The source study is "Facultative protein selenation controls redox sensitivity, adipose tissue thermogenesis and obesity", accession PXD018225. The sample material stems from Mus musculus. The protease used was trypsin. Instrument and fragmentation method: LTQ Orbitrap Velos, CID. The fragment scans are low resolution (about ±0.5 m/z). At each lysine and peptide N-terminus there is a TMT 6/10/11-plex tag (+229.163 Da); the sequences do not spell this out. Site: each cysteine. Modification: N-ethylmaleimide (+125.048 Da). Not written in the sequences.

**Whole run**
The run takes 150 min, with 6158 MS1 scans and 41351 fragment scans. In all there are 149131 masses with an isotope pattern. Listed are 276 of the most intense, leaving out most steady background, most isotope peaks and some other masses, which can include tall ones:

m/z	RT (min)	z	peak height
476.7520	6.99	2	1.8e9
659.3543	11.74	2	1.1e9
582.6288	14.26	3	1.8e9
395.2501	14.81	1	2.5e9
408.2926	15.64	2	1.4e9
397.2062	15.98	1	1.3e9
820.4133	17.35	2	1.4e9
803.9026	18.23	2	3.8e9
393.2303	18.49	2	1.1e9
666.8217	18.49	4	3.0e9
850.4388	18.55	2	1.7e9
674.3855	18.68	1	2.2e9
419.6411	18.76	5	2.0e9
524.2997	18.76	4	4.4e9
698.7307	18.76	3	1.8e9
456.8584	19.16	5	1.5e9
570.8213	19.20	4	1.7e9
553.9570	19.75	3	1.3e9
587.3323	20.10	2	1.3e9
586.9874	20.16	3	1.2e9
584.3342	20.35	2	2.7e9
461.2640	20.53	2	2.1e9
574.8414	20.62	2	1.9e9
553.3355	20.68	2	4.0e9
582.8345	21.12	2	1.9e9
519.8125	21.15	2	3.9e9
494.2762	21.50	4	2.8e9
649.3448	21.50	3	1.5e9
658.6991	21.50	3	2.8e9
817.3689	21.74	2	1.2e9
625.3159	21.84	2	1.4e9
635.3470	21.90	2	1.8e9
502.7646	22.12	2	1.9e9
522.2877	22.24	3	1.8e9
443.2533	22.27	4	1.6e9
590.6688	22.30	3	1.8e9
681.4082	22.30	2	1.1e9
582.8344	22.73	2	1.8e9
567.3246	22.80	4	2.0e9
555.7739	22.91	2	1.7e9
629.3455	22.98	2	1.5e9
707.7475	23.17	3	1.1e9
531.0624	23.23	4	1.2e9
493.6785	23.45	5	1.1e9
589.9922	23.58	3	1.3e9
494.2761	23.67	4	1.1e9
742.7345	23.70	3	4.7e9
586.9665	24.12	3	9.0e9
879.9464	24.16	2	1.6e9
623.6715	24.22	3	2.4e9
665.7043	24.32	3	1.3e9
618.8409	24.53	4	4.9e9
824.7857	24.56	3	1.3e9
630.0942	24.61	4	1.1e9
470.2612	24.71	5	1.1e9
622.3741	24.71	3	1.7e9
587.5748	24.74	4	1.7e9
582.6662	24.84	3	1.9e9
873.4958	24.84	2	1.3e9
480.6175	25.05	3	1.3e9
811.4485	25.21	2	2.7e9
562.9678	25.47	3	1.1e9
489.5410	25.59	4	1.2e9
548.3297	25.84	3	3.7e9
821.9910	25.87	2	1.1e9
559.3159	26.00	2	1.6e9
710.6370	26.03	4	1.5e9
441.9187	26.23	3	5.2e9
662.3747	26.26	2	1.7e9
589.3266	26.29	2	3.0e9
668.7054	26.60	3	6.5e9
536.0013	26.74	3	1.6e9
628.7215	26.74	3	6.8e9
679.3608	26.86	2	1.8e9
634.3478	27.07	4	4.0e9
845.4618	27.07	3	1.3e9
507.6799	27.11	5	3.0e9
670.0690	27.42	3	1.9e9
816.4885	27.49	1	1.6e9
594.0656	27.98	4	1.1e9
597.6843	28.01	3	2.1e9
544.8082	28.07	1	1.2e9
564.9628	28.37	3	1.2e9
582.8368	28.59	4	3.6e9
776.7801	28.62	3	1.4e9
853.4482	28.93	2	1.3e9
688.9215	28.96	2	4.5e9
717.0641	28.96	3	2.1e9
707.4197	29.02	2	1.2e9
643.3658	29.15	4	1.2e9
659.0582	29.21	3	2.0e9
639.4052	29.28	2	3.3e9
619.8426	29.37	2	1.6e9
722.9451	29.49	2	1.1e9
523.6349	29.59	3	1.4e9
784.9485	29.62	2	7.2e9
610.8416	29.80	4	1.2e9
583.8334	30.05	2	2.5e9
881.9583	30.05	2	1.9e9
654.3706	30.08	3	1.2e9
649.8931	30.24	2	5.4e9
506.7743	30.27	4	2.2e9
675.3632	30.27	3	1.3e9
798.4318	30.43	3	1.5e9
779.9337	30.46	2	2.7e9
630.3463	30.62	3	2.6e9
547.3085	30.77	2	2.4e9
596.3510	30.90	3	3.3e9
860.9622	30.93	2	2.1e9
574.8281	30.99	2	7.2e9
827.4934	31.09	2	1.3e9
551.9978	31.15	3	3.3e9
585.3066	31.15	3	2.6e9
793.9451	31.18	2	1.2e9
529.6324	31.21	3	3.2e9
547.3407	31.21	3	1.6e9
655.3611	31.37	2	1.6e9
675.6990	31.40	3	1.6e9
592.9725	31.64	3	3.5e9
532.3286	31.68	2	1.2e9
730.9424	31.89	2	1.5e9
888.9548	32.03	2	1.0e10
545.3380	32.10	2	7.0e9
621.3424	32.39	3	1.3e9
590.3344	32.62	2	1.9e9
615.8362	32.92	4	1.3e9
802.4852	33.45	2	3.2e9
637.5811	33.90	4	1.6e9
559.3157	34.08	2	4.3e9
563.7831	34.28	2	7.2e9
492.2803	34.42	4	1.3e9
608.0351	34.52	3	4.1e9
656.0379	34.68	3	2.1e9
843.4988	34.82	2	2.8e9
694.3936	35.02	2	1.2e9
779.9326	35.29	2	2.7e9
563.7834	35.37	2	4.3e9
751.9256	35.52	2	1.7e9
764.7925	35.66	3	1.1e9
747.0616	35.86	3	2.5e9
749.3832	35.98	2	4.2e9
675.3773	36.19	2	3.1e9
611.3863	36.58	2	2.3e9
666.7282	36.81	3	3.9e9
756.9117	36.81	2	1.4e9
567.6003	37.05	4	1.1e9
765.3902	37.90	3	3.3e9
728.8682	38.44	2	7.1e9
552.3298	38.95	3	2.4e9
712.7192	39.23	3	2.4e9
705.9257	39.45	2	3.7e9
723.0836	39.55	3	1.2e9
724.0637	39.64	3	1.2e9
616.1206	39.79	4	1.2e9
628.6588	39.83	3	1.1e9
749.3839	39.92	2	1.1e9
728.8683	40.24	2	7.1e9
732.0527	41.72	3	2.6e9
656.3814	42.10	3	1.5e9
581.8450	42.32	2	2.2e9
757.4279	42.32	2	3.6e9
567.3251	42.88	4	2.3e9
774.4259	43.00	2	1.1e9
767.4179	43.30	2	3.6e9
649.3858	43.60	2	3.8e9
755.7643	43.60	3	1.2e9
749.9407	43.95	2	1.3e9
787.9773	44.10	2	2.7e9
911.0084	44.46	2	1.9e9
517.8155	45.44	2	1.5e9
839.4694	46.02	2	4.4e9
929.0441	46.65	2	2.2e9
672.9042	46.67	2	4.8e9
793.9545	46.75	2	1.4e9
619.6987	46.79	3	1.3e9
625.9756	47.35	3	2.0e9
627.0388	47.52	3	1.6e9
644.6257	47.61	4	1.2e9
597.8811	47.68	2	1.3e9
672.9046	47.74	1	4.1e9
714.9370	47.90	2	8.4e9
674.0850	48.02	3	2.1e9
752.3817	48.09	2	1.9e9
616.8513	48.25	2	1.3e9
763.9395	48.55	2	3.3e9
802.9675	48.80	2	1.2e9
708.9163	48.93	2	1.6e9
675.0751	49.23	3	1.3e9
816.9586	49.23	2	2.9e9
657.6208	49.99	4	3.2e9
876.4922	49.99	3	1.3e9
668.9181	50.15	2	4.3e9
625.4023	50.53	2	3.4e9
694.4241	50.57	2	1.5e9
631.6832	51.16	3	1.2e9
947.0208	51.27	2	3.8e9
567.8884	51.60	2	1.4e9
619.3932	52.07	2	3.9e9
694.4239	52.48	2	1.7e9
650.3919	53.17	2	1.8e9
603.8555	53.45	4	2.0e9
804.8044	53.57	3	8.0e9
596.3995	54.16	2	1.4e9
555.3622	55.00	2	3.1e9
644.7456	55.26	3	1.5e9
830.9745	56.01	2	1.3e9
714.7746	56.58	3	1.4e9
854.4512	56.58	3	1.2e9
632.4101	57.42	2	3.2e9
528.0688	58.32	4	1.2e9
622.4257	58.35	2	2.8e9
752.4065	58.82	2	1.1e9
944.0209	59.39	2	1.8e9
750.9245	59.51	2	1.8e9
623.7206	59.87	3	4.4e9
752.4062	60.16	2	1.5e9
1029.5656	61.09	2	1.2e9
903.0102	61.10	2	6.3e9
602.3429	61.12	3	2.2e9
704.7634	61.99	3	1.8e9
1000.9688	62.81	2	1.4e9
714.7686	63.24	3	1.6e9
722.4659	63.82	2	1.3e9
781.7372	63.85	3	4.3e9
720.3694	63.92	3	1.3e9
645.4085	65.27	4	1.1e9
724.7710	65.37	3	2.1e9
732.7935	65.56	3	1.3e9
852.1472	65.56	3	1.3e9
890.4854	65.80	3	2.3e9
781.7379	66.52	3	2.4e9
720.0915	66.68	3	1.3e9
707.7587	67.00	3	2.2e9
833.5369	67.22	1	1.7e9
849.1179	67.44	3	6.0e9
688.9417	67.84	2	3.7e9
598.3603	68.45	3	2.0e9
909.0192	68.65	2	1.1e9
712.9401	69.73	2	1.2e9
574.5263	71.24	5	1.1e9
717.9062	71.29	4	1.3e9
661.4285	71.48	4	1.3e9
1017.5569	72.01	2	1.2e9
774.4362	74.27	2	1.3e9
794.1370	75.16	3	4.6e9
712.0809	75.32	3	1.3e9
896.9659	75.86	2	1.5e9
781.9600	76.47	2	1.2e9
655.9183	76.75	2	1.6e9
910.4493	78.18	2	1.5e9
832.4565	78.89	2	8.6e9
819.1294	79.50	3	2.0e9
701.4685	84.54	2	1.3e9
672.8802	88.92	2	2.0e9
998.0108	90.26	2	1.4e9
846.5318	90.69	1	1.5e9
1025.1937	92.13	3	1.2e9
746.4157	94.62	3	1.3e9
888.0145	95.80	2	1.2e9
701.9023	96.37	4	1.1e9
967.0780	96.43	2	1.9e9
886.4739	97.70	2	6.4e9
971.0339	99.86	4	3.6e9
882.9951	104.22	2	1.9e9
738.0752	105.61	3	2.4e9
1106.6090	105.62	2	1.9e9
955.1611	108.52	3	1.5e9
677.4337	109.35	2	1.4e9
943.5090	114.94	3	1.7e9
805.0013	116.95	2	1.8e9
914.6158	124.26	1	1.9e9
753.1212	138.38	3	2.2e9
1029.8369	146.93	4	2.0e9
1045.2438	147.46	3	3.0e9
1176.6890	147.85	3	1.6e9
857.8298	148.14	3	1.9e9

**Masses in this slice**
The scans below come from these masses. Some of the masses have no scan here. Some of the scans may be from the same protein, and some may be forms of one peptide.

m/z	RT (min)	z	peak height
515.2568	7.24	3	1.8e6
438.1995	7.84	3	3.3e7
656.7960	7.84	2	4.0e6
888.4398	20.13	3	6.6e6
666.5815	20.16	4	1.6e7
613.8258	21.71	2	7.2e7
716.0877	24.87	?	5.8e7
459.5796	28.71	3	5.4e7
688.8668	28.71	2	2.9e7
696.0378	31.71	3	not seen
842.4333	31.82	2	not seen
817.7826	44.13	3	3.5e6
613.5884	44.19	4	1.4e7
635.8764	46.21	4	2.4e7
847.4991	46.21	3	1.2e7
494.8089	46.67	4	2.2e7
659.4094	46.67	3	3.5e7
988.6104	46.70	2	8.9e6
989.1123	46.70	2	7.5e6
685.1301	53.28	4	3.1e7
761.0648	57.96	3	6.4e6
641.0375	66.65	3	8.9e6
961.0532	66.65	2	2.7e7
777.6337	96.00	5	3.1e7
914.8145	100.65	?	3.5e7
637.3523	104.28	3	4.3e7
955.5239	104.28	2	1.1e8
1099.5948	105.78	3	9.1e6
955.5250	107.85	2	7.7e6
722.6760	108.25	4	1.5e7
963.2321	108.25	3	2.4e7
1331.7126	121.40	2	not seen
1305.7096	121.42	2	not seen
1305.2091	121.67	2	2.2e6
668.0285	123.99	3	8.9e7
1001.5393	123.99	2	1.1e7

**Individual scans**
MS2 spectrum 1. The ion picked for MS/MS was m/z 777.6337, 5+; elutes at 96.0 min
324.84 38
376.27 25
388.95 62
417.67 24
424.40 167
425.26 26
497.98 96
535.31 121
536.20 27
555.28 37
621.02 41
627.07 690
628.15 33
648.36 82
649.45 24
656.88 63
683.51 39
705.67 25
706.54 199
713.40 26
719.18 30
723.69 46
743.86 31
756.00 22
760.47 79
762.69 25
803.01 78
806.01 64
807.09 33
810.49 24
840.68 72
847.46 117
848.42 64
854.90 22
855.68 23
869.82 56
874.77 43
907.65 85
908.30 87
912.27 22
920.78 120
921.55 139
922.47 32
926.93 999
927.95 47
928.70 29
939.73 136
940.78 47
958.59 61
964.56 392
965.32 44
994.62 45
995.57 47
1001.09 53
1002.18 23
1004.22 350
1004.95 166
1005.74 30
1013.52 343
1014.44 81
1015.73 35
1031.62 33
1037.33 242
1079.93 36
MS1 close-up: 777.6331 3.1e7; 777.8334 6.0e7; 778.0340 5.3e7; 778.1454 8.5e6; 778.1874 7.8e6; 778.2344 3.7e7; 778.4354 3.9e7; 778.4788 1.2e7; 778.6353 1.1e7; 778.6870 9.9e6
Best candidate: SAFLQAFLGNSLGEARDPPEKFPLHTINTVR
Match probability: 90%
Competing matches: none in contention
Protein: Mitochondrial Rho GTPase 2 (Rhot2, Q8JZN7)
Explained peaks:
424.40,b6^2+
497.98,b7^2+
535.31,b3
536.20,b3 iso1
648.36,b4
649.45,b4 iso1
847.46,b6
848.42,b6 iso1
907.65,y22^3+
926.93,y23^3+
939.73,y14^2+ or b22-H2O^3+
964.56,y24^3+
994.62,b7
1004.22,b17^2+
1013.52,y25^3+
1037.33,y26^3+

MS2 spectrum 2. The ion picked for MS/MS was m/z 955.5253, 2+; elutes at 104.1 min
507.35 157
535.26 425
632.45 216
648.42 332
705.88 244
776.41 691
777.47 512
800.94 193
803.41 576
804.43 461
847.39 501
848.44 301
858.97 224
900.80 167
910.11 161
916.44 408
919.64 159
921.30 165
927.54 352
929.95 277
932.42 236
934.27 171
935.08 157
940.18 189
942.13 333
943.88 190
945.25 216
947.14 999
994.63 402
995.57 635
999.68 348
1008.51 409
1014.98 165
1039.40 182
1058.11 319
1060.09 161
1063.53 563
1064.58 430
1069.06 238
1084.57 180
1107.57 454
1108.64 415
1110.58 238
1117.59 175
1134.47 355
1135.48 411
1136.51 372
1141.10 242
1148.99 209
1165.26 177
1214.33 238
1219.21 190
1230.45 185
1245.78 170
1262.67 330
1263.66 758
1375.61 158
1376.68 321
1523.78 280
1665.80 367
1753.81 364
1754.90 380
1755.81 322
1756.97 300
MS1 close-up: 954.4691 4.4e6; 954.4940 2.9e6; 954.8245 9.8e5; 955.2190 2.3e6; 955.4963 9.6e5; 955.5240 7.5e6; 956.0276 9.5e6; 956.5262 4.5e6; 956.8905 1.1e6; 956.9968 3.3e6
Against scan 1, the neutral mass is about 1974.10 Da lighter. Shared peaks include that scan's b3, b4, b6 and b7.
Best candidate: SAFLQAFLGNSLGEAR
Match probability: 90%
Competing matches: none in contention
Protein: Mitochondrial Rho GTPase 2 (Rhot2, Q8JZN7)
Explained peaks:
507.35,a3
535.26,b3
648.42,b4
776.41,b5
803.41,y8
847.39,b6
848.44,b6 iso1
916.44,y9
994.63,b7
1063.53,y10
1064.58,y10 iso1
1107.57,b8
1117.59,y11-NH3
1134.47,y11
1262.67,y12
1375.61,y13

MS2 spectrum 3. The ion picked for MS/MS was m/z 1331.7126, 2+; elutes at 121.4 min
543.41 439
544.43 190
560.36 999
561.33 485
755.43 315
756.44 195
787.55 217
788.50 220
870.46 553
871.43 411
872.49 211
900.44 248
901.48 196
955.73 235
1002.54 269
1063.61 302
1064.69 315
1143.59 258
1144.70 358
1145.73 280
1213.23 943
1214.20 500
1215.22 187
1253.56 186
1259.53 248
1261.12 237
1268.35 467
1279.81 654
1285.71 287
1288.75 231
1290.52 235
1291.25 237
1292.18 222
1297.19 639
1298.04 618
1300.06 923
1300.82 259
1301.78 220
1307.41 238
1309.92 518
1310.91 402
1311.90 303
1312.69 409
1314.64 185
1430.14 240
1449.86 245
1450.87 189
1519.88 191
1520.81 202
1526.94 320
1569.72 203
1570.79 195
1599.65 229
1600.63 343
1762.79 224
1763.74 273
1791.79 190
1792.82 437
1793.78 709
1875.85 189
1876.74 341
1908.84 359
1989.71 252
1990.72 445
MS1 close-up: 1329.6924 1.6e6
Best candidate: LTVPDDMAAN[Deamidated]CIYLNIPSK
Match probability: 85%
Competing matches: none in contention
Protein: N(G),N(G)-dimethylarginine dimethylaminohydrolase 1 (Ddah1, Q9CWS0)
Explained peaks:
543.41,b3
544.43,b3 iso1
560.36,y3
561.33,y3 iso1
755.43,b5
756.44,b5 iso1
787.55,y5
870.46,b6
900.44,y6
1063.61,y7
1143.59,b9
1519.88,y10
1520.81,y10 iso1
1599.65,b12
1762.79,b13
1763.74,b13 iso1
1792.82,y13
1875.85,b14

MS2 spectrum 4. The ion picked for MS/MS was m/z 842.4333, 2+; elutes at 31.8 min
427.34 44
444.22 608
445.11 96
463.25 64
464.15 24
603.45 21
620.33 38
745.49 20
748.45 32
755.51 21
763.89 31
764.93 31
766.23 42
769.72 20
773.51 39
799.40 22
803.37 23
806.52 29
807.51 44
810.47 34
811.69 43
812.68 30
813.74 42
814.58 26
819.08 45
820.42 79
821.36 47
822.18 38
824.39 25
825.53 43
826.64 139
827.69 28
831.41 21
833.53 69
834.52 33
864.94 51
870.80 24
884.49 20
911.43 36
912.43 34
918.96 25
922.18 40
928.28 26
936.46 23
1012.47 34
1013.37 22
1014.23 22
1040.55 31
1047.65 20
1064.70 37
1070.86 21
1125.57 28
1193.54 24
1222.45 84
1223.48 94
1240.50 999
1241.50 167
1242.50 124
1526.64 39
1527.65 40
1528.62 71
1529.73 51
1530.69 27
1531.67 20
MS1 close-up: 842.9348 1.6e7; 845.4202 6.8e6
Best candidate: NFEQYTLDPATR
Match probability: 99%
Competing matches: none in contention
Protein: [F-actin]-monooxygenase MICAL2 (Mical2, Q8BML1)
Explained peaks:
444.22,y4
445.11,y4 iso1
463.25,a2
620.33,b3
748.45,b4
773.51,y7
911.43,b5
936.46,y8
1012.47,b6
1013.37,b6 iso1
1125.57,b7
1193.54,y10
1222.45,b8-H2O
1223.48,b8-NH3
1240.50,b8
1241.50,b8 iso1

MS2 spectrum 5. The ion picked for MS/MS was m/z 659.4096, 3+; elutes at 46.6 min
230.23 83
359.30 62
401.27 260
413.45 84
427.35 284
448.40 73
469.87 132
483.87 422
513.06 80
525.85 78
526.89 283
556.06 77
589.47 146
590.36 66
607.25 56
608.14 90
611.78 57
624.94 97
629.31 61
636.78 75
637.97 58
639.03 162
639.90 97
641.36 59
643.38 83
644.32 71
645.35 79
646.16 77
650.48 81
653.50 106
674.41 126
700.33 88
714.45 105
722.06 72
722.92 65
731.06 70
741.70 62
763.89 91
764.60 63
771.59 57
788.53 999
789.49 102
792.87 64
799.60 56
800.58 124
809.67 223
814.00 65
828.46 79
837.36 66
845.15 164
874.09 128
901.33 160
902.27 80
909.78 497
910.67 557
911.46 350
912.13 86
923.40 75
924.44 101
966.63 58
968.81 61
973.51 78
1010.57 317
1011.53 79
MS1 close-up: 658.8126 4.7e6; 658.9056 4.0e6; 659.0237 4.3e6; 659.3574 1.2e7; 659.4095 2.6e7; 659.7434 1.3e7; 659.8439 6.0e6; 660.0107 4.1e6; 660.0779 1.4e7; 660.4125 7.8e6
Best candidate: EHKLPNVALDLLR
Match probability: 99%
Competing matches: none in contention
Protein: Myb-binding protein 1A (Mybbp1a, Q7TPV4)
Explained peaks:
359.30,b1
401.27,y3
427.35,b3^2+
483.87,b4^2+
589.47,b6^2+
629.31,y5
639.03,b7^2+
653.50,precursor-H2O^3+
674.41,b8^2+
700.33,y6
731.06,b9^2+
788.53,b10^2+
799.60,y7
800.58,y12-H2O^2+
809.67,y12^2+
845.15,b11^2+
966.63,b4
1010.57,y9
1011.53,y9 iso1

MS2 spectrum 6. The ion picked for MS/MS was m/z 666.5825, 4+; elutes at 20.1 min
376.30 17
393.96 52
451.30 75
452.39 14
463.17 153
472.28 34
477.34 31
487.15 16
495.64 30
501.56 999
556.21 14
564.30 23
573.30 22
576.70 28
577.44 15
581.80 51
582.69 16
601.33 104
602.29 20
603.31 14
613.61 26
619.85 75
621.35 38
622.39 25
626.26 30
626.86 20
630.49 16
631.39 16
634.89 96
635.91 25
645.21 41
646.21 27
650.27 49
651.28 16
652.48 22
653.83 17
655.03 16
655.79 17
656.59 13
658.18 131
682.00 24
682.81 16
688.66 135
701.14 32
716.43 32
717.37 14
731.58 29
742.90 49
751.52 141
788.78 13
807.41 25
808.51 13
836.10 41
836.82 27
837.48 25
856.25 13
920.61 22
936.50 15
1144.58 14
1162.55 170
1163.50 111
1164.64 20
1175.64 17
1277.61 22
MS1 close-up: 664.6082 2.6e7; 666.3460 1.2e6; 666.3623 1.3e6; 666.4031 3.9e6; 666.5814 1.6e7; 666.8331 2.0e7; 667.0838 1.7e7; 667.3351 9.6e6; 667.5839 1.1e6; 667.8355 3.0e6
Best candidate: LEEDRENRDDPEEWGTSK
Match probability: 99%
Competing matches: none in contention
Protein: Golgb1 protein (Golgb1, B2RWW2)
Explained peaks:
463.17,y2 or b9^3+
472.28,b2
501.56,b10^3+ or b6^2+
564.30,y3
573.30,a3
581.80,y8^2+
601.33,b3
602.29,b3 iso1
621.35,y4
688.66,y15^3+
716.43,b4
717.37,b4 iso1
751.52,b10^2+
807.41,y5
808.51,y5 iso1
1162.55,y8
1163.50,y8 iso1
1277.61,y9

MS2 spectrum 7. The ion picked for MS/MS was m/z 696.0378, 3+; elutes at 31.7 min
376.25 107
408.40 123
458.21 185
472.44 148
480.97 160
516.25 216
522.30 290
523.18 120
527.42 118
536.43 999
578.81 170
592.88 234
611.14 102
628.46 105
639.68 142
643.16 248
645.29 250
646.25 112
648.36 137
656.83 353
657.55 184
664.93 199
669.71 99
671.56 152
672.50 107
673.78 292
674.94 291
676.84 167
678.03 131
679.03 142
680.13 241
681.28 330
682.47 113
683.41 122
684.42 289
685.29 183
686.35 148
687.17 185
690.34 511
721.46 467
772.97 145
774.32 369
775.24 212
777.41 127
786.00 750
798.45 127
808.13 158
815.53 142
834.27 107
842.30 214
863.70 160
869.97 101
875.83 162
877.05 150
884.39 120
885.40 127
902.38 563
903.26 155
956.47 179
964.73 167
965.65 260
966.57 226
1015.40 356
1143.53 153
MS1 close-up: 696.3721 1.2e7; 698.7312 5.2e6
Best candidate: RTTLNQQIQEELCR
Match probability: 99%
Competing matches: none in contention
Protein: Golgb1 protein (Golgb1, B2RWW2)
Explained peaks:
408.40,b5^2+
472.44,b6^2+
516.25,y3
527.42,b7-H2O^2+
536.43,b7^2+
592.88,b8^2+
645.29,y4
646.25,y4 iso1
656.83,b9^2+
683.41,b4-H2O
684.42,b4-NH3 or y10-H2O^2+
690.34,precursor-H2O^3+
721.46,b10^2+
774.32,y5
775.24,y5 iso1
786.00,b11^2+
798.45,b5-NH3
815.53,b5
884.39,y6-H2O
885.40,y6-NH3
902.38,y6
903.26,y6 iso1
956.47,b13^2+
1015.40,y7
1143.53,y8

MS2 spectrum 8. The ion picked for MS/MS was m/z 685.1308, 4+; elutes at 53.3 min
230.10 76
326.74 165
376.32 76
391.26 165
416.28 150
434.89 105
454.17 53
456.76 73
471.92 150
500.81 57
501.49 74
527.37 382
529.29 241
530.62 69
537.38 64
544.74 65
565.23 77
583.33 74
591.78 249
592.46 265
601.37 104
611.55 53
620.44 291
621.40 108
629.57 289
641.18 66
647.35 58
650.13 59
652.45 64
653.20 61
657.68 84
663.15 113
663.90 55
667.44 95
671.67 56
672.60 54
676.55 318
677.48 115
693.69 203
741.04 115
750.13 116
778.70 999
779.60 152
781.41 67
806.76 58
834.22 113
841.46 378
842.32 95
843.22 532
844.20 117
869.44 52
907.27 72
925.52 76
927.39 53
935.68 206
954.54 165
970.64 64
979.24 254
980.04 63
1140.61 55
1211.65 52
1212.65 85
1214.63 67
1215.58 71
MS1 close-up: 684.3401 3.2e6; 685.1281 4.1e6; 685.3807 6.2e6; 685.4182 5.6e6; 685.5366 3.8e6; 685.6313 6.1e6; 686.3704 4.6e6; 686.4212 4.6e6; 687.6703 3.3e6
Best candidate: LGHDESGQEGLQQELELLRK
Match probability: 99%
Competing matches: none in contention
Protein: Golgb1 protein (Golgb1, B2RWW2)
Explained peaks:
326.74,b4^2+
376.32,y1
391.26,b5^2+
434.89,b6^2+
527.37,b8^2+
537.38,b3
591.78,b9^2+
620.44,b10^2+
629.57,y8^2+
652.45,b4
653.20,y15^3+
676.55,b11^2+
693.69,y9^2+
741.04,b12^2+ or y10-H2O^2+
750.13,y10^2+
778.70,y11^2+
781.41,b5
834.22,y12-H2O^2+
843.22,y12^2+
925.52,b7
935.68,y14^2+
979.24,y15^2+

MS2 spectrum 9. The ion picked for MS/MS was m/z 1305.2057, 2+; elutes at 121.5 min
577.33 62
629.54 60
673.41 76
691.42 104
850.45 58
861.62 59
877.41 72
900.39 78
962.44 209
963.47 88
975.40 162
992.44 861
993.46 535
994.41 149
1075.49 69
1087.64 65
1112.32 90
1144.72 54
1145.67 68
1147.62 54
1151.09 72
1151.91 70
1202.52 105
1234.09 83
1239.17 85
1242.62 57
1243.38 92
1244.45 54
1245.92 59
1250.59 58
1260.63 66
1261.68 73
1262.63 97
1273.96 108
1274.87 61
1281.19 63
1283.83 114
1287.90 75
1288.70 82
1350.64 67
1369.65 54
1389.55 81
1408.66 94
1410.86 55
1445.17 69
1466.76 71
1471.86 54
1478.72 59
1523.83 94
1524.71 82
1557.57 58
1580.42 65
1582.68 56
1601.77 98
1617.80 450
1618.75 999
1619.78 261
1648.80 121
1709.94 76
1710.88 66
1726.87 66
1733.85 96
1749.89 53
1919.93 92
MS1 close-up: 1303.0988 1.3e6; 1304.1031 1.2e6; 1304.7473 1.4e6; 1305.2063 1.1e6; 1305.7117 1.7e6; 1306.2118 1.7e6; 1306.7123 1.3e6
Best candidate: TEVNGFDPLFNAITGLNGSGK
Match probability: 99%
Competing matches: none in contention
Protein: Structural maintenance of chromosomes protein 2 (Smc2, Q8CG48)
Explained peaks:
577.33,y4
691.42,y5
877.41,b6
962.44,y8
963.47,y8 iso1
975.40,b7-NH3
992.44,b7
993.46,b7 iso1
1202.52,b9
1242.62,y11-H2O
1260.63,y11
1617.80,y14
1919.93,y17-NH3

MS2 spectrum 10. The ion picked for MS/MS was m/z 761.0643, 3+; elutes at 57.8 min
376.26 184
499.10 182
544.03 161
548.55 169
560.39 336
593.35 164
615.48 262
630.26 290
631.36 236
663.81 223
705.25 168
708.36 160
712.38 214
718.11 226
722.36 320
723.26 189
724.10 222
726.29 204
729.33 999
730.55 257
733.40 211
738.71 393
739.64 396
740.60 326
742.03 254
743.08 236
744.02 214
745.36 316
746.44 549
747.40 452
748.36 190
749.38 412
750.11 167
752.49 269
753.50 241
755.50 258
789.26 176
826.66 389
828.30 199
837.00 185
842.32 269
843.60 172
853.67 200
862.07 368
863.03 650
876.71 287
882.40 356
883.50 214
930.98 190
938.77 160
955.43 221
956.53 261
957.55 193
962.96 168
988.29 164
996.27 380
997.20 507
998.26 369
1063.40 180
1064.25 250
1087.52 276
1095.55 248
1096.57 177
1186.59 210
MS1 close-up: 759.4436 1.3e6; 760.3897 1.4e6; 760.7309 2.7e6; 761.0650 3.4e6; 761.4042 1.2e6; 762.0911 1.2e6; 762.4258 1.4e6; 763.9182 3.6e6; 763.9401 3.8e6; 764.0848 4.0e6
Best candidate: LSSPCIMVVN[Deamidated]HDASSIPR
Match probability: 35%
Competing matches: LSSPCIMVVNHDASSIPR at M+1 - 20%
Either deamidation, or the instrument picked a heavier isotope.
Protein: RNA cytosine C(5)-methyltransferase NSUN2 (Nsun2, Q1HFZ0), if the peptide is right
Explained peaks, taking the likeliest candidate:
630.26,y6
663.81,y12^2+
745.36,y7
826.66,b12^2+
842.32,b5
862.07,b13^2+
882.40,y8
883.50,y8 iso1
955.43,b6

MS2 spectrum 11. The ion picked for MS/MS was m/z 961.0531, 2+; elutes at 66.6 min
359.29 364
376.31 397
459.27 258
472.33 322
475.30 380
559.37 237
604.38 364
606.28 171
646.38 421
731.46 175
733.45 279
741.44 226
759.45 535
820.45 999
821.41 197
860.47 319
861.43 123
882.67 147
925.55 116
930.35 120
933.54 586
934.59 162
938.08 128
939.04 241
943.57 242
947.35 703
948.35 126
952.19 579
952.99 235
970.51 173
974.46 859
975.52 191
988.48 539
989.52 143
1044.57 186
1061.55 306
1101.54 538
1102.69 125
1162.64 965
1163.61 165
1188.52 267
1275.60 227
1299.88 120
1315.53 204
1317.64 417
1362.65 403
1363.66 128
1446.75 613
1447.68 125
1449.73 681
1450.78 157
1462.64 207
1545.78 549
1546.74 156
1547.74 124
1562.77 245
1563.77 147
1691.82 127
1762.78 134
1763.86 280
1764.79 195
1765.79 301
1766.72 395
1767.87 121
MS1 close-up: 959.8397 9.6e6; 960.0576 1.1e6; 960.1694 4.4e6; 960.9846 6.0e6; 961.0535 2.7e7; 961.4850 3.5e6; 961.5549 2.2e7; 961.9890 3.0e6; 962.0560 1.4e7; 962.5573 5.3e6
Best candidate: EISSLTQLSEEVK
Match probability: 99%
Competing matches: none in contention
Protein: Golgb1 protein (Golgb1, B2RWW2)
Explained peaks:
359.29,b1
376.31,y1
472.33,b2
475.30,y2
559.37,b3
604.38,y3
646.38,b4
731.46,a5
733.45,y4
741.44,b5-H2O
759.45,b5
820.45,y5
821.41,y5 iso1
860.47,b6
861.43,b6 iso1
933.54,y6
934.59,y6 iso1
952.19,precursor-H2O^2+
970.51,b7-H2O
988.48,b7
989.52,b7 iso1
1044.57,y7-NH3
1061.55,y7
1101.54,b8
1102.69,b8 iso1
1162.64,y8
1163.61,y8 iso1
1188.52,b9
1275.60,y9
1317.64,b10
1362.65,y10
1363.66,y10 iso1
1446.75,b11
1447.68,b11 iso1
1449.73,y11
1450.78,y11 iso1
1545.78,b12
1546.74,b12 iso1
1562.77,y12
1563.77,y12 iso1

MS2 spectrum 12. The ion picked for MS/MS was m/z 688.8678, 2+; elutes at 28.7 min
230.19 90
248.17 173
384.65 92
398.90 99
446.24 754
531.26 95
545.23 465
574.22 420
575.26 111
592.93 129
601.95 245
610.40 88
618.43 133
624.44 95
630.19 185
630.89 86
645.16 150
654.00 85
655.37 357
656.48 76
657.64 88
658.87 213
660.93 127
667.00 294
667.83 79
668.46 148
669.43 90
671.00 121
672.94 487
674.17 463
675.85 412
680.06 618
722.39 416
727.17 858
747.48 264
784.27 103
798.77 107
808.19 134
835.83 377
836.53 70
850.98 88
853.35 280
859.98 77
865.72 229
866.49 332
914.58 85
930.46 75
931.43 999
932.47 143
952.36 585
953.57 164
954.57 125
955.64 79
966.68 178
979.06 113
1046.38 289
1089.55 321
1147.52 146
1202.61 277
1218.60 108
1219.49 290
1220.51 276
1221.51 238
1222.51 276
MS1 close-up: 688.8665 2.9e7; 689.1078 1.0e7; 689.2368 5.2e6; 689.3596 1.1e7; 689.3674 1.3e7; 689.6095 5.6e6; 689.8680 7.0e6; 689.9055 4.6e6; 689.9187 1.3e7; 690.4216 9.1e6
Best candidate: TDFEMVHLR
Match probability: 99%
Competing matches: none in contention
Protein: Rab3 GTPase-activating protein catalytic subunit (Rab3gap1, Q80UJ7)
Explained peaks:
446.24,b2
545.23,b7^2+
601.95,b8^2+
655.37,y5
656.48,y5 iso1
680.06,precursor-H2O^2+
722.39,b4
784.27,y6
853.35,b5
931.43,y7
932.47,y7 iso1
952.36,b6
1046.38,y8
1089.55,b7
1202.61,b8

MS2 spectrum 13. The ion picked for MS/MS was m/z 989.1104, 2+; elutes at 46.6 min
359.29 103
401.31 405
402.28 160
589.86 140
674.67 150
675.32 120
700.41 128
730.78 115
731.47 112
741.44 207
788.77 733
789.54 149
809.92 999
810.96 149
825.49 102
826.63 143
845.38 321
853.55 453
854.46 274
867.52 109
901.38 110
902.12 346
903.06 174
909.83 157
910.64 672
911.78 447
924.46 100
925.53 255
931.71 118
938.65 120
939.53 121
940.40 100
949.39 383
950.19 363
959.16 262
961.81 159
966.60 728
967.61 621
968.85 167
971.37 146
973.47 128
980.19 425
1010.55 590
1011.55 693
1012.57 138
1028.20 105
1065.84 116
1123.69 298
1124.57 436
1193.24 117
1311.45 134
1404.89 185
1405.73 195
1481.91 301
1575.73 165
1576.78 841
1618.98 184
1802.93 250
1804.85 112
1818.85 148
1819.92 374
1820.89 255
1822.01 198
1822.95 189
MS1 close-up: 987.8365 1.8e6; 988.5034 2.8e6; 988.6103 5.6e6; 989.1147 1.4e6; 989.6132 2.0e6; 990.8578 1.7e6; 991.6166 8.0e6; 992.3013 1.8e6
Against scan 5, this peptide measures about 1.00 Da heavier. Shared peaks include scan 5's b1, b4, b6^2+, b9^2+, b11^2+, y3, y6 and y12^2+.
Best candidate: EHKLPN[Deamidated]VALDLLR
Match probability: 90%
Competing matches: none in contention
Protein: Myb-binding protein 1A (Mybbp1a, Q7TPV4)
Explained peaks:
359.29,b1
401.31,y3
589.86,b6^2+
700.41,y6
731.47,b9^2+
741.44,y11^2+
809.92,y12^2+
825.49,a3
845.38,b11^2+
853.55,b3
854.46,b3 iso1
902.12,b12^2+
938.65,a4
966.60,b4
980.19,precursor-H2O^2+
1011.55,y9
1012.57,y9 iso1
1124.57,y10
1481.91,y11
1576.78,b10
1618.98,y12
1802.93,b12

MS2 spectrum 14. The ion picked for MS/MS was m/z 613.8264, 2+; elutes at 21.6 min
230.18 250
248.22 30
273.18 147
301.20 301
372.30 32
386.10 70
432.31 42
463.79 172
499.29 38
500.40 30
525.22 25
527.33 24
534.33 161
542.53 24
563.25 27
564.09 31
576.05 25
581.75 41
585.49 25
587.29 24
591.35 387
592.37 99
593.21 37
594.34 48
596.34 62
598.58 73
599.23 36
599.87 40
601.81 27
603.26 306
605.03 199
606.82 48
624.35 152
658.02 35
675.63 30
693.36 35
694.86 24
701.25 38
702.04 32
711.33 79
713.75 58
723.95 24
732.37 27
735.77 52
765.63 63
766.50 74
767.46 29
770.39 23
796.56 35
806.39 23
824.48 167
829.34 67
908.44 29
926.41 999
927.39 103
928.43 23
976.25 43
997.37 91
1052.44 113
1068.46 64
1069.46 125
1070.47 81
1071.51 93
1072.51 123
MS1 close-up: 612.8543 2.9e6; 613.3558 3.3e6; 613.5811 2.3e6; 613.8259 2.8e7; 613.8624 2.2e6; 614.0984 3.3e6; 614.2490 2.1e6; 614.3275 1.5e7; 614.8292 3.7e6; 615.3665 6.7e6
Best candidate: APPESLCR
Match probability: 99%
Competing matches: none in contention
Protein: N(G),N(G)-dimethylarginine dimethylaminohydrolase 1 (Ddah1, Q9CWS0)
Explained peaks:
273.18,a1
301.20,b1
386.10,y2-NH3
463.79,y7^2+
499.29,y3-NH3
596.34,a4
603.26,y4
605.03,precursor-H2O^2+
624.35,b4
693.36,b5-H2O
711.33,b5
732.37,y5
806.39,b6-H2O
824.48,b6
829.34,y6
908.44,y7-H2O
926.41,y7
927.39,y7 iso1
1052.44,b7

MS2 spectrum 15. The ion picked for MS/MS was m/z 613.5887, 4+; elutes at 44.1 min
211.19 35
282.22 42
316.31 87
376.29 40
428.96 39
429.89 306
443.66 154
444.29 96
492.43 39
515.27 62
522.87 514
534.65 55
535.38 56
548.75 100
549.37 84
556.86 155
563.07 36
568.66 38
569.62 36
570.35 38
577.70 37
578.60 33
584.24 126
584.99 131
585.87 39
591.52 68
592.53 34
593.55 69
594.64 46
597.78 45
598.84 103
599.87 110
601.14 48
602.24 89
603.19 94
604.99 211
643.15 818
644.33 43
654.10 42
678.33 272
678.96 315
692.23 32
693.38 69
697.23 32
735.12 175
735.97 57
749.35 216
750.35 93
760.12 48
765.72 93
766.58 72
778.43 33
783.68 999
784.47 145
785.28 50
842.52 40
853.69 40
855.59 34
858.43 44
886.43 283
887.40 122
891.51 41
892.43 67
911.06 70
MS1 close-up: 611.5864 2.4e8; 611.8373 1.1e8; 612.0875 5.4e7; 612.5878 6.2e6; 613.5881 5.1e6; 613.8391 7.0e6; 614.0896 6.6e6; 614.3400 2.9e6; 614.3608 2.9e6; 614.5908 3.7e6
Best candidate: SCFGHPLAPQALEDVKR
Match probability: 99%
Competing matches: none in contention
Protein: Mitochondrial Rho GTPase 2 (Rhot2, Q8JZN7)
Explained peaks:
316.31,y3^2+
443.66,b5^2+
522.87,y12^3+
548.75,b7^2+
584.24,b8^2+
643.15,y9^2+
678.33,y10^2+
692.23,b3
735.12,y11^2+
749.35,b4
750.35,b4 iso1
783.68,y12^2+
886.43,b5
887.40,b5 iso1
911.06,b14^2+

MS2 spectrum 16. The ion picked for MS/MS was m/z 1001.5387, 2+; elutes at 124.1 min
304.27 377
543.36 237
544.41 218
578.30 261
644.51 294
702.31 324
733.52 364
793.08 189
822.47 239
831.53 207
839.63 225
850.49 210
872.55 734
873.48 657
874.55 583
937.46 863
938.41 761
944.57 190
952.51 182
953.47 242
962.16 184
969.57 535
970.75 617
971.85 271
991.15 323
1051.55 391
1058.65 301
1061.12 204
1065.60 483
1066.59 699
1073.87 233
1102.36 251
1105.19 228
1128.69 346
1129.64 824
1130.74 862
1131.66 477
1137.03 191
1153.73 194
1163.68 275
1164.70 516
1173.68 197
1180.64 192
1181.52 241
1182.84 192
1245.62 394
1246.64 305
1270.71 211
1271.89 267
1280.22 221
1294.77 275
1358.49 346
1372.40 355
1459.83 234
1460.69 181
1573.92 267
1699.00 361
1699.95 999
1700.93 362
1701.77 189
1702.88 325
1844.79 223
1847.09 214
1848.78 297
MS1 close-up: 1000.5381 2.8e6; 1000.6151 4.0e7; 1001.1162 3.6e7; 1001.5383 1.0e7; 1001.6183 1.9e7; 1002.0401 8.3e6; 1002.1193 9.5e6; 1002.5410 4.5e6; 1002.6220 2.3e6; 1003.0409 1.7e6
Best candidate: AYNMLDIIHAVIDER
Match probability: 90%
Competing matches: none in contention
Protein: Propionyl-CoA carboxylase beta chain, mitochondrial (Pccb, Q99MN9)
Explained peaks:
304.27,y2
578.30,b3
702.31,y6
822.47,b5
839.63,y7
937.46,b6
952.51,y8
1065.60,y9
1163.68,b8
1180.64,y10
1699.00,b13

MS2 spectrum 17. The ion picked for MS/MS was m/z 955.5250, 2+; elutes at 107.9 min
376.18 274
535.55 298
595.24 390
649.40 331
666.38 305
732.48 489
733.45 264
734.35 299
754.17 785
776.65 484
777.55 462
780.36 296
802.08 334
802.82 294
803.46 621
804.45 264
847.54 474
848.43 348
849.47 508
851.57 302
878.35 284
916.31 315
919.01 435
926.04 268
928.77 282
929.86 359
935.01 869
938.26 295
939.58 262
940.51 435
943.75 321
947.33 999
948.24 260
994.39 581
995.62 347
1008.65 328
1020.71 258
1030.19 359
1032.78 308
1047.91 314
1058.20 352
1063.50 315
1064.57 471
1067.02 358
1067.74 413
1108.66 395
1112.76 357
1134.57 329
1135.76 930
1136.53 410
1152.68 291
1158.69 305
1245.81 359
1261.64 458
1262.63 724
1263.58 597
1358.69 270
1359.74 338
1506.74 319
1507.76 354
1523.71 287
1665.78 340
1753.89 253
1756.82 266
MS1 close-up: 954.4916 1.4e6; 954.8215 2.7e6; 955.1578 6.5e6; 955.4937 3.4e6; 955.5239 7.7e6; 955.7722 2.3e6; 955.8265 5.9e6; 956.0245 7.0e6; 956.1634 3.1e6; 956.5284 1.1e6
Same precursor as scan 2, but 4 min later. The peaks in common include scan 2's b5, b6, b7, y8, y9, y10, y11 and y12.
Best candidate: SAFLQAFLGNSLGEAR
Match probability: 90%
Competing matches: none in contention
Protein: Mitochondrial Rho GTPase 2 (Rhot2, Q8JZN7)
Explained peaks:
535.55,b3
776.65,b5
803.46,y8
804.45,y8 iso1
847.54,b6
916.31,y9
994.39,b7
1063.50,y10
1134.57,y11
1262.63,y12
1263.58,y12 iso1
1358.69,y13-NH3

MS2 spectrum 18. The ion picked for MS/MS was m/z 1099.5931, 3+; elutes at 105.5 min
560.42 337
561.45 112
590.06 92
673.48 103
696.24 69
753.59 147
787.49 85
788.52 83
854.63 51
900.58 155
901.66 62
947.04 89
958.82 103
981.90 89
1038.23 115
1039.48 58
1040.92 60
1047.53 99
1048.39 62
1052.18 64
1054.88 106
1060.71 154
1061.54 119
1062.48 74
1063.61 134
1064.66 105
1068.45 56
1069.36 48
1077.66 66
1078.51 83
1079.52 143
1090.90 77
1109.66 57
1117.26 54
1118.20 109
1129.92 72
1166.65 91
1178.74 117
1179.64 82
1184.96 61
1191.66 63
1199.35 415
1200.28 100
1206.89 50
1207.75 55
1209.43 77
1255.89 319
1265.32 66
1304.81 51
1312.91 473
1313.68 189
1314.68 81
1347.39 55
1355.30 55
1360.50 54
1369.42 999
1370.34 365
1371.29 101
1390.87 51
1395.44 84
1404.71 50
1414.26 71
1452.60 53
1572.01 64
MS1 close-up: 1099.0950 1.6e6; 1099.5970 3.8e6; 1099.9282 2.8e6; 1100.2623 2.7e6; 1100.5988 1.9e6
Against scan 3, the neutral mass is about 634.35 Da heavier. The peaks in common include scan 3's y3, y5, y6 and y7.
Best candidate: YDKLTVPDDMAANCIYLNIPSK
Match probability: 99%
Competing matches: none in contention
Protein: N(G),N(G)-dimethylarginine dimethylaminohydrolase 1 (Ddah1, Q9CWS0)
Explained peaks:
560.42,y3
561.45,y3 iso1
590.06,b6^2+
673.48,y4
753.59,b9^2+
787.49,y5
854.63,b11^2+
900.58,y6
901.66,y6 iso1
947.04,b13^2+
1063.61,y7
1064.66,y7 iso1
1079.52,b5
1109.66,y17^2+
1178.74,b6
1179.64,b6 iso1
1199.35,b16^2+
1207.75,y19-H2O^2+
1255.89,b17^2+
1312.91,b18^2+
1369.42,b19^2+
1390.87,b8
1395.44,y20^2+
1404.71,y9

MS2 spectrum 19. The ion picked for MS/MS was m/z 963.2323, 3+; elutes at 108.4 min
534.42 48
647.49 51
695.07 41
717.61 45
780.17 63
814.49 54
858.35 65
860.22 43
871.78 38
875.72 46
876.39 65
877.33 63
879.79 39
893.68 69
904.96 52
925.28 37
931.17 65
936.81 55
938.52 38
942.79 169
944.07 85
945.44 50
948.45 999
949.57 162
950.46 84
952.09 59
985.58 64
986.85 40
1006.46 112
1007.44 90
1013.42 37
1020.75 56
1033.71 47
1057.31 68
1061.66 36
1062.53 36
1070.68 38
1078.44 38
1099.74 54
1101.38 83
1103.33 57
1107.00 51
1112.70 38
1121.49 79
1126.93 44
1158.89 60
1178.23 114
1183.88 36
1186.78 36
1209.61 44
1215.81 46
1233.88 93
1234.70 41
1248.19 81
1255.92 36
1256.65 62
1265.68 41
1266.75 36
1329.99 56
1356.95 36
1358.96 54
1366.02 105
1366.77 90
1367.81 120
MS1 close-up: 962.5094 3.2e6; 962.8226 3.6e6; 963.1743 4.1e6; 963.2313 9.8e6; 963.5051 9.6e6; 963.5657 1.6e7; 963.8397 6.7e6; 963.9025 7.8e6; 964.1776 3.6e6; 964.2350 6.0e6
Best candidate: ELSQALENEKNALLTQISAK
Match probability: 98%
Competing matches: none in contention
Protein: Golgb1 protein (Golgb1, B2RWW2)
Explained peaks:
534.42,y3
647.49,y4
893.68,b12^2+
1006.46,b14^2+
1101.38,y16^2+
1248.19,b19-NH3^2+ or b19-H2O^2+

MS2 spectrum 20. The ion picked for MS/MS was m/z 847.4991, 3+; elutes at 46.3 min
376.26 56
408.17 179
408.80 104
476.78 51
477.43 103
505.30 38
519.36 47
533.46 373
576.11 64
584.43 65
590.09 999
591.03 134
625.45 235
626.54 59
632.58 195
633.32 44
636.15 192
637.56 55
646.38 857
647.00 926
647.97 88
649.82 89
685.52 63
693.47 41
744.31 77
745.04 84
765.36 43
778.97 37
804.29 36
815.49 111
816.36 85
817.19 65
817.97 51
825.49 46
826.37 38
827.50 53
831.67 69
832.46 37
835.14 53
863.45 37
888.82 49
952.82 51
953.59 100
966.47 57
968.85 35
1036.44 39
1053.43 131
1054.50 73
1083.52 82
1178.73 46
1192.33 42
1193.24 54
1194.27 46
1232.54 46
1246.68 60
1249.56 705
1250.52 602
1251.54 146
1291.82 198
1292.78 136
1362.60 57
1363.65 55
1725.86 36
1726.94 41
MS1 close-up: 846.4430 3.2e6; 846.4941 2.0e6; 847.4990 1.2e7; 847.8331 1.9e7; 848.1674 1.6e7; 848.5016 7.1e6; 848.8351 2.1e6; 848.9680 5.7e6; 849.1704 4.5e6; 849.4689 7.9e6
Best candidate: LKDHLLIPVSNSEMEK
Match probability: 99%
Competing matches: none in contention
Protein: N(G),N(G)-dimethylarginine dimethylaminohydrolase 1 (Ddah1, Q9CWS0)
Explained peaks:
376.26,y1
408.17,b3^2+
476.78,b4^2+
505.30,y2
533.46,b5^2+
590.09,b6^2+
625.45,y9^2+
636.15,y3 or b13^3+
646.38,b7^2+
765.36,y4
778.97,b10-H2O^2+
815.49,b3
863.45,y13^2+
966.47,y6
1036.44,y7-NH3
1053.43,y7
1054.50,y7 iso1
1083.52,b15^2+
1178.73,b6
1232.54,y9-NH3
1249.56,y9
1250.52,y9 iso1
1291.82,b7
1292.78,b7 iso1
1362.60,y10
1363.65,y10 iso1
1725.86,y13
1726.94,y13 iso1

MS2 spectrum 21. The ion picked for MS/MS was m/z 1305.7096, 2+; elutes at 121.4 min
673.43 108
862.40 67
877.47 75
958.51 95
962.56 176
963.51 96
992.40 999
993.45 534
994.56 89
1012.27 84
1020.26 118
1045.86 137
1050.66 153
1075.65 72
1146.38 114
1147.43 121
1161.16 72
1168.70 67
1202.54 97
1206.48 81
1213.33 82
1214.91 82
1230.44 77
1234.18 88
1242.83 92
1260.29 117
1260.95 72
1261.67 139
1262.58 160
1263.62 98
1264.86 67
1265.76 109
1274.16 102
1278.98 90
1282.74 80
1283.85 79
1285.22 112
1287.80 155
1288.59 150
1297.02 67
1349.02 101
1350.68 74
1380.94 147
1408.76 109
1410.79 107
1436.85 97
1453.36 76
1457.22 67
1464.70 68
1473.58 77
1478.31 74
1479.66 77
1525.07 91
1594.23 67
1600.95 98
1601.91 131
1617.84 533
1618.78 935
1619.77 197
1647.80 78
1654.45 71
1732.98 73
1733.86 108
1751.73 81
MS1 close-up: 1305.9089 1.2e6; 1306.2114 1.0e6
Best candidate: TEVNGFDPLFNAITGLNGSGK at M+1
Match probability: 65%
Competing matches: TEVNGFDPLFNAITGLN[Deamidated]GSGK - 20%; TEVNGFDPLFN[Deamidated]AITGLNGSGK - 5%
Either deamidation, or the instrument picked a heavier isotope.
Protein: Structural maintenance of chromosomes protein 2 (Smc2, Q8CG48)
Explained peaks, taking the likeliest candidate:
673.43,b4
877.47,b6
962.56,y8
963.51,y8 iso1
992.40,b7
993.45,b7 iso1
1075.65,y9
1146.38,y10
1202.54,b9
1617.84,y14
1647.80,b13
1732.98,y15

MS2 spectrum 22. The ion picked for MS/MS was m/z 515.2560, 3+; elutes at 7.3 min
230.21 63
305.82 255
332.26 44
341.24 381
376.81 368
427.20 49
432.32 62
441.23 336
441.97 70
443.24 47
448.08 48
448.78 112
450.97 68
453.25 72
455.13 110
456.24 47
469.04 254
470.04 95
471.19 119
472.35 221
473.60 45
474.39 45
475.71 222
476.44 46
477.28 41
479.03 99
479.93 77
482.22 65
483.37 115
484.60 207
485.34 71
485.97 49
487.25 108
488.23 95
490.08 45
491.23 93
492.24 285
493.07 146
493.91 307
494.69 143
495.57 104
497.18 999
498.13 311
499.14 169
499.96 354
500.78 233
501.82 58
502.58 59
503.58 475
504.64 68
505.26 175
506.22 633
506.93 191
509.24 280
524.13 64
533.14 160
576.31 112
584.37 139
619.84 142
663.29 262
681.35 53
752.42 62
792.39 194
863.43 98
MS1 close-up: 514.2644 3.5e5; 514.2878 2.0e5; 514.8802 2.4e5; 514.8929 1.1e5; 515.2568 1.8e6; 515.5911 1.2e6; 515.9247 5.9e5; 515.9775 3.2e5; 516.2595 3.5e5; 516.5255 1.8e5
Best candidate: HDQAAESAQAMR
Match probability: 99%
Competing matches: none in contention
Protein: Golgb1 protein (Golgb1, B2RWW2)
Explained peaks:
305.82,b3^2+
341.24,b4^2+
376.81,b5^2+
441.23,b6^2+
475.71,b7-H2O^2+
482.22,b2
484.60,b7^2+
487.25,y4-H2O
505.26,y4
509.24,precursor-H2O^3+
576.31,y5
584.37,b9^2+
619.84,b10^2+
663.29,y6 or b4-H2O
681.35,b4
752.42,b5
792.39,y7
863.43,y8

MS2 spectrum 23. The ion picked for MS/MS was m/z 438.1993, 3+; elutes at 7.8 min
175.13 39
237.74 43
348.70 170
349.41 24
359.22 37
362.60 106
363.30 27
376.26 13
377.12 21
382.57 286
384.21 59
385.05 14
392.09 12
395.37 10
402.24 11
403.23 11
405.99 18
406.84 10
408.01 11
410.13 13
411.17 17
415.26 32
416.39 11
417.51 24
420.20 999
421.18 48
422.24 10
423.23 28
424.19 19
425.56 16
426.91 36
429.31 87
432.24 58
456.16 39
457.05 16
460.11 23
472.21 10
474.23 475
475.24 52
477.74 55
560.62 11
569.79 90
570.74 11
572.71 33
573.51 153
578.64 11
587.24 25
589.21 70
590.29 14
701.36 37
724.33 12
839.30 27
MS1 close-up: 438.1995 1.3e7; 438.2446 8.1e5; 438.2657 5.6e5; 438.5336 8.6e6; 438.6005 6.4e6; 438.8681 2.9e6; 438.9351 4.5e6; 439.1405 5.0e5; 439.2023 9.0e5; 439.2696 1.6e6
Best candidate: ECHDPSDR
Match probability: 99%
Competing matches: none in contention
Protein: Propionyl-CoA carboxylase beta chain, mitochondrial (Pccb, Q99MN9)
Explained peaks:
175.13,y1
237.74,y4^2+
359.22,b1
362.60,b3^2+
377.12,y3
420.20,b4^2+
474.23,y4
475.24,y4 iso1
477.74,y7^2+
569.79,b7^2+
587.24,b2
589.21,y5
590.29,y5 iso1
839.30,b4

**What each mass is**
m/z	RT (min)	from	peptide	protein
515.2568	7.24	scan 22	HDQAAESAQAMR	Golgb1
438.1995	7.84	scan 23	ECHDPSDR	Pccb
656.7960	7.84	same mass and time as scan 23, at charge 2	ECHDPSDR	Pccb
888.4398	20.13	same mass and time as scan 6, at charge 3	LEEDRENRDDPEEWGTSK	Golgb1
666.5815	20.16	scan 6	LEEDRENRDDPEEWGTSK	Golgb1
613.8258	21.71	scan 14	APPESLCR	Ddah1
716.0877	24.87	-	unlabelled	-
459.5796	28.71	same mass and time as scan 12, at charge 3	TDFEMVHLR	Rab3gap1
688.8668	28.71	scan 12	TDFEMVHLR	Rab3gap1
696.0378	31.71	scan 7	RTTLNQQIQEELCR	Golgb1
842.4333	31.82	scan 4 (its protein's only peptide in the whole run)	NFEQYTLDPATR	Mical2 (rests on one peptide)
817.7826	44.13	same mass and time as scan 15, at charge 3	SCFGHPLAPQALEDVKR	Rhot2
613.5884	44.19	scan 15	SCFGHPLAPQALEDVKR	Rhot2
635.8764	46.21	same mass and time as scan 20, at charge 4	LKDHLLIPVSNSEMEK	Ddah1
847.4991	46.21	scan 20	LKDHLLIPVSNSEMEK	Ddah1
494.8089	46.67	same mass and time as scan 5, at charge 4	EHKLPNVALDLLR	Mybbp1a
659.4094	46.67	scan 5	EHKLPNVALDLLR	Mybbp1a
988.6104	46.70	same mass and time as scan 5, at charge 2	EHKLPNVALDLLR	Mybbp1a
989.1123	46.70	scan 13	EHKLPN[Deamidated]VALDLLR	Mybbp1a
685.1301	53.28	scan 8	LGHDESGQEGLQQELELLRK	Golgb1
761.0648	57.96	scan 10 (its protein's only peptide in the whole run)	LSSPCIMVVN[Deamidated]HDASSIPR (only a guess)	Nsun2, if the peptide is right (rests on one peptide)
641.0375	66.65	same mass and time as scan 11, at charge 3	EISSLTQLSEEVK	Golgb1
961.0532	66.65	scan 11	EISSLTQLSEEVK	Golgb1
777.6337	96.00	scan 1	SAFLQAFLGNSLGEARDPPEKFPLHTINTVR	Rhot2
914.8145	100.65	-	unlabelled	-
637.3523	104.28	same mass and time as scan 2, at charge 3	SAFLQAFLGNSLGEAR	Rhot2
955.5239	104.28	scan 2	SAFLQAFLGNSLGEAR	Rhot2
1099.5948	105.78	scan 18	YDKLTVPDDMAANCIYLNIPSK	Ddah1
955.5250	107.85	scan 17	SAFLQAFLGNSLGEAR	Rhot2
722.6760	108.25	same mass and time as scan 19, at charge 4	ELSQALENEKNALLTQISAK	Golgb1
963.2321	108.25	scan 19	ELSQALENEKNALLTQISAK	Golgb1
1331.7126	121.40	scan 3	LTVPDDMAAN[Deamidated]CIYLNIPSK	Ddah1
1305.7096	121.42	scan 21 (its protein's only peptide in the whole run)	TEVNGFDPLFNAITGLNGSGK at M+1 (uncertain)	Smc2 (rests on one peptide)
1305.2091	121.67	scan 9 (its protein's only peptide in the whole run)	TEVNGFDPLFNAITGLNGSGK	Smc2 (rests on one peptide)
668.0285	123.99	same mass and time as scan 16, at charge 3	AYNMLDIIHAVIDER	Pccb
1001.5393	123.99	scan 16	AYNMLDIIHAVIDER	Pccb

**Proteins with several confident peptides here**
- Scans 1, 2, 15 and 17: 3 peptides of Mitochondrial Rho GTPase 2 (Rhot2, Q8JZN7). These scans cover residues 215-231 and 431-461 of its 620 residues.
- Scans 3, 14, 18 and 20: 4 peptides of N(G),N(G)-dimethylarginine dimethylaminohydrolase 1 (Ddah1, Q9CWS0). These scans cover residues 20-27, 209-230 and 252-267 of its 285 residues.
- Scans 6, 7, 8, 11, 19 and 22: 6 peptides of Golgb1 protein (Golgb1, B2RWW2). These scans cover residues 418-429, 718-730, 961-980, 1031-1048, 1849-1868 and 1882-1895 of its 3238 residues.
- Scans 16 and 23: 2 peptides of Propionyl-CoA carboxylase beta chain, mitochondrial (Pccb, Q99MN9). These scans cover residues 292-299 and 315-329 of its 541 residues.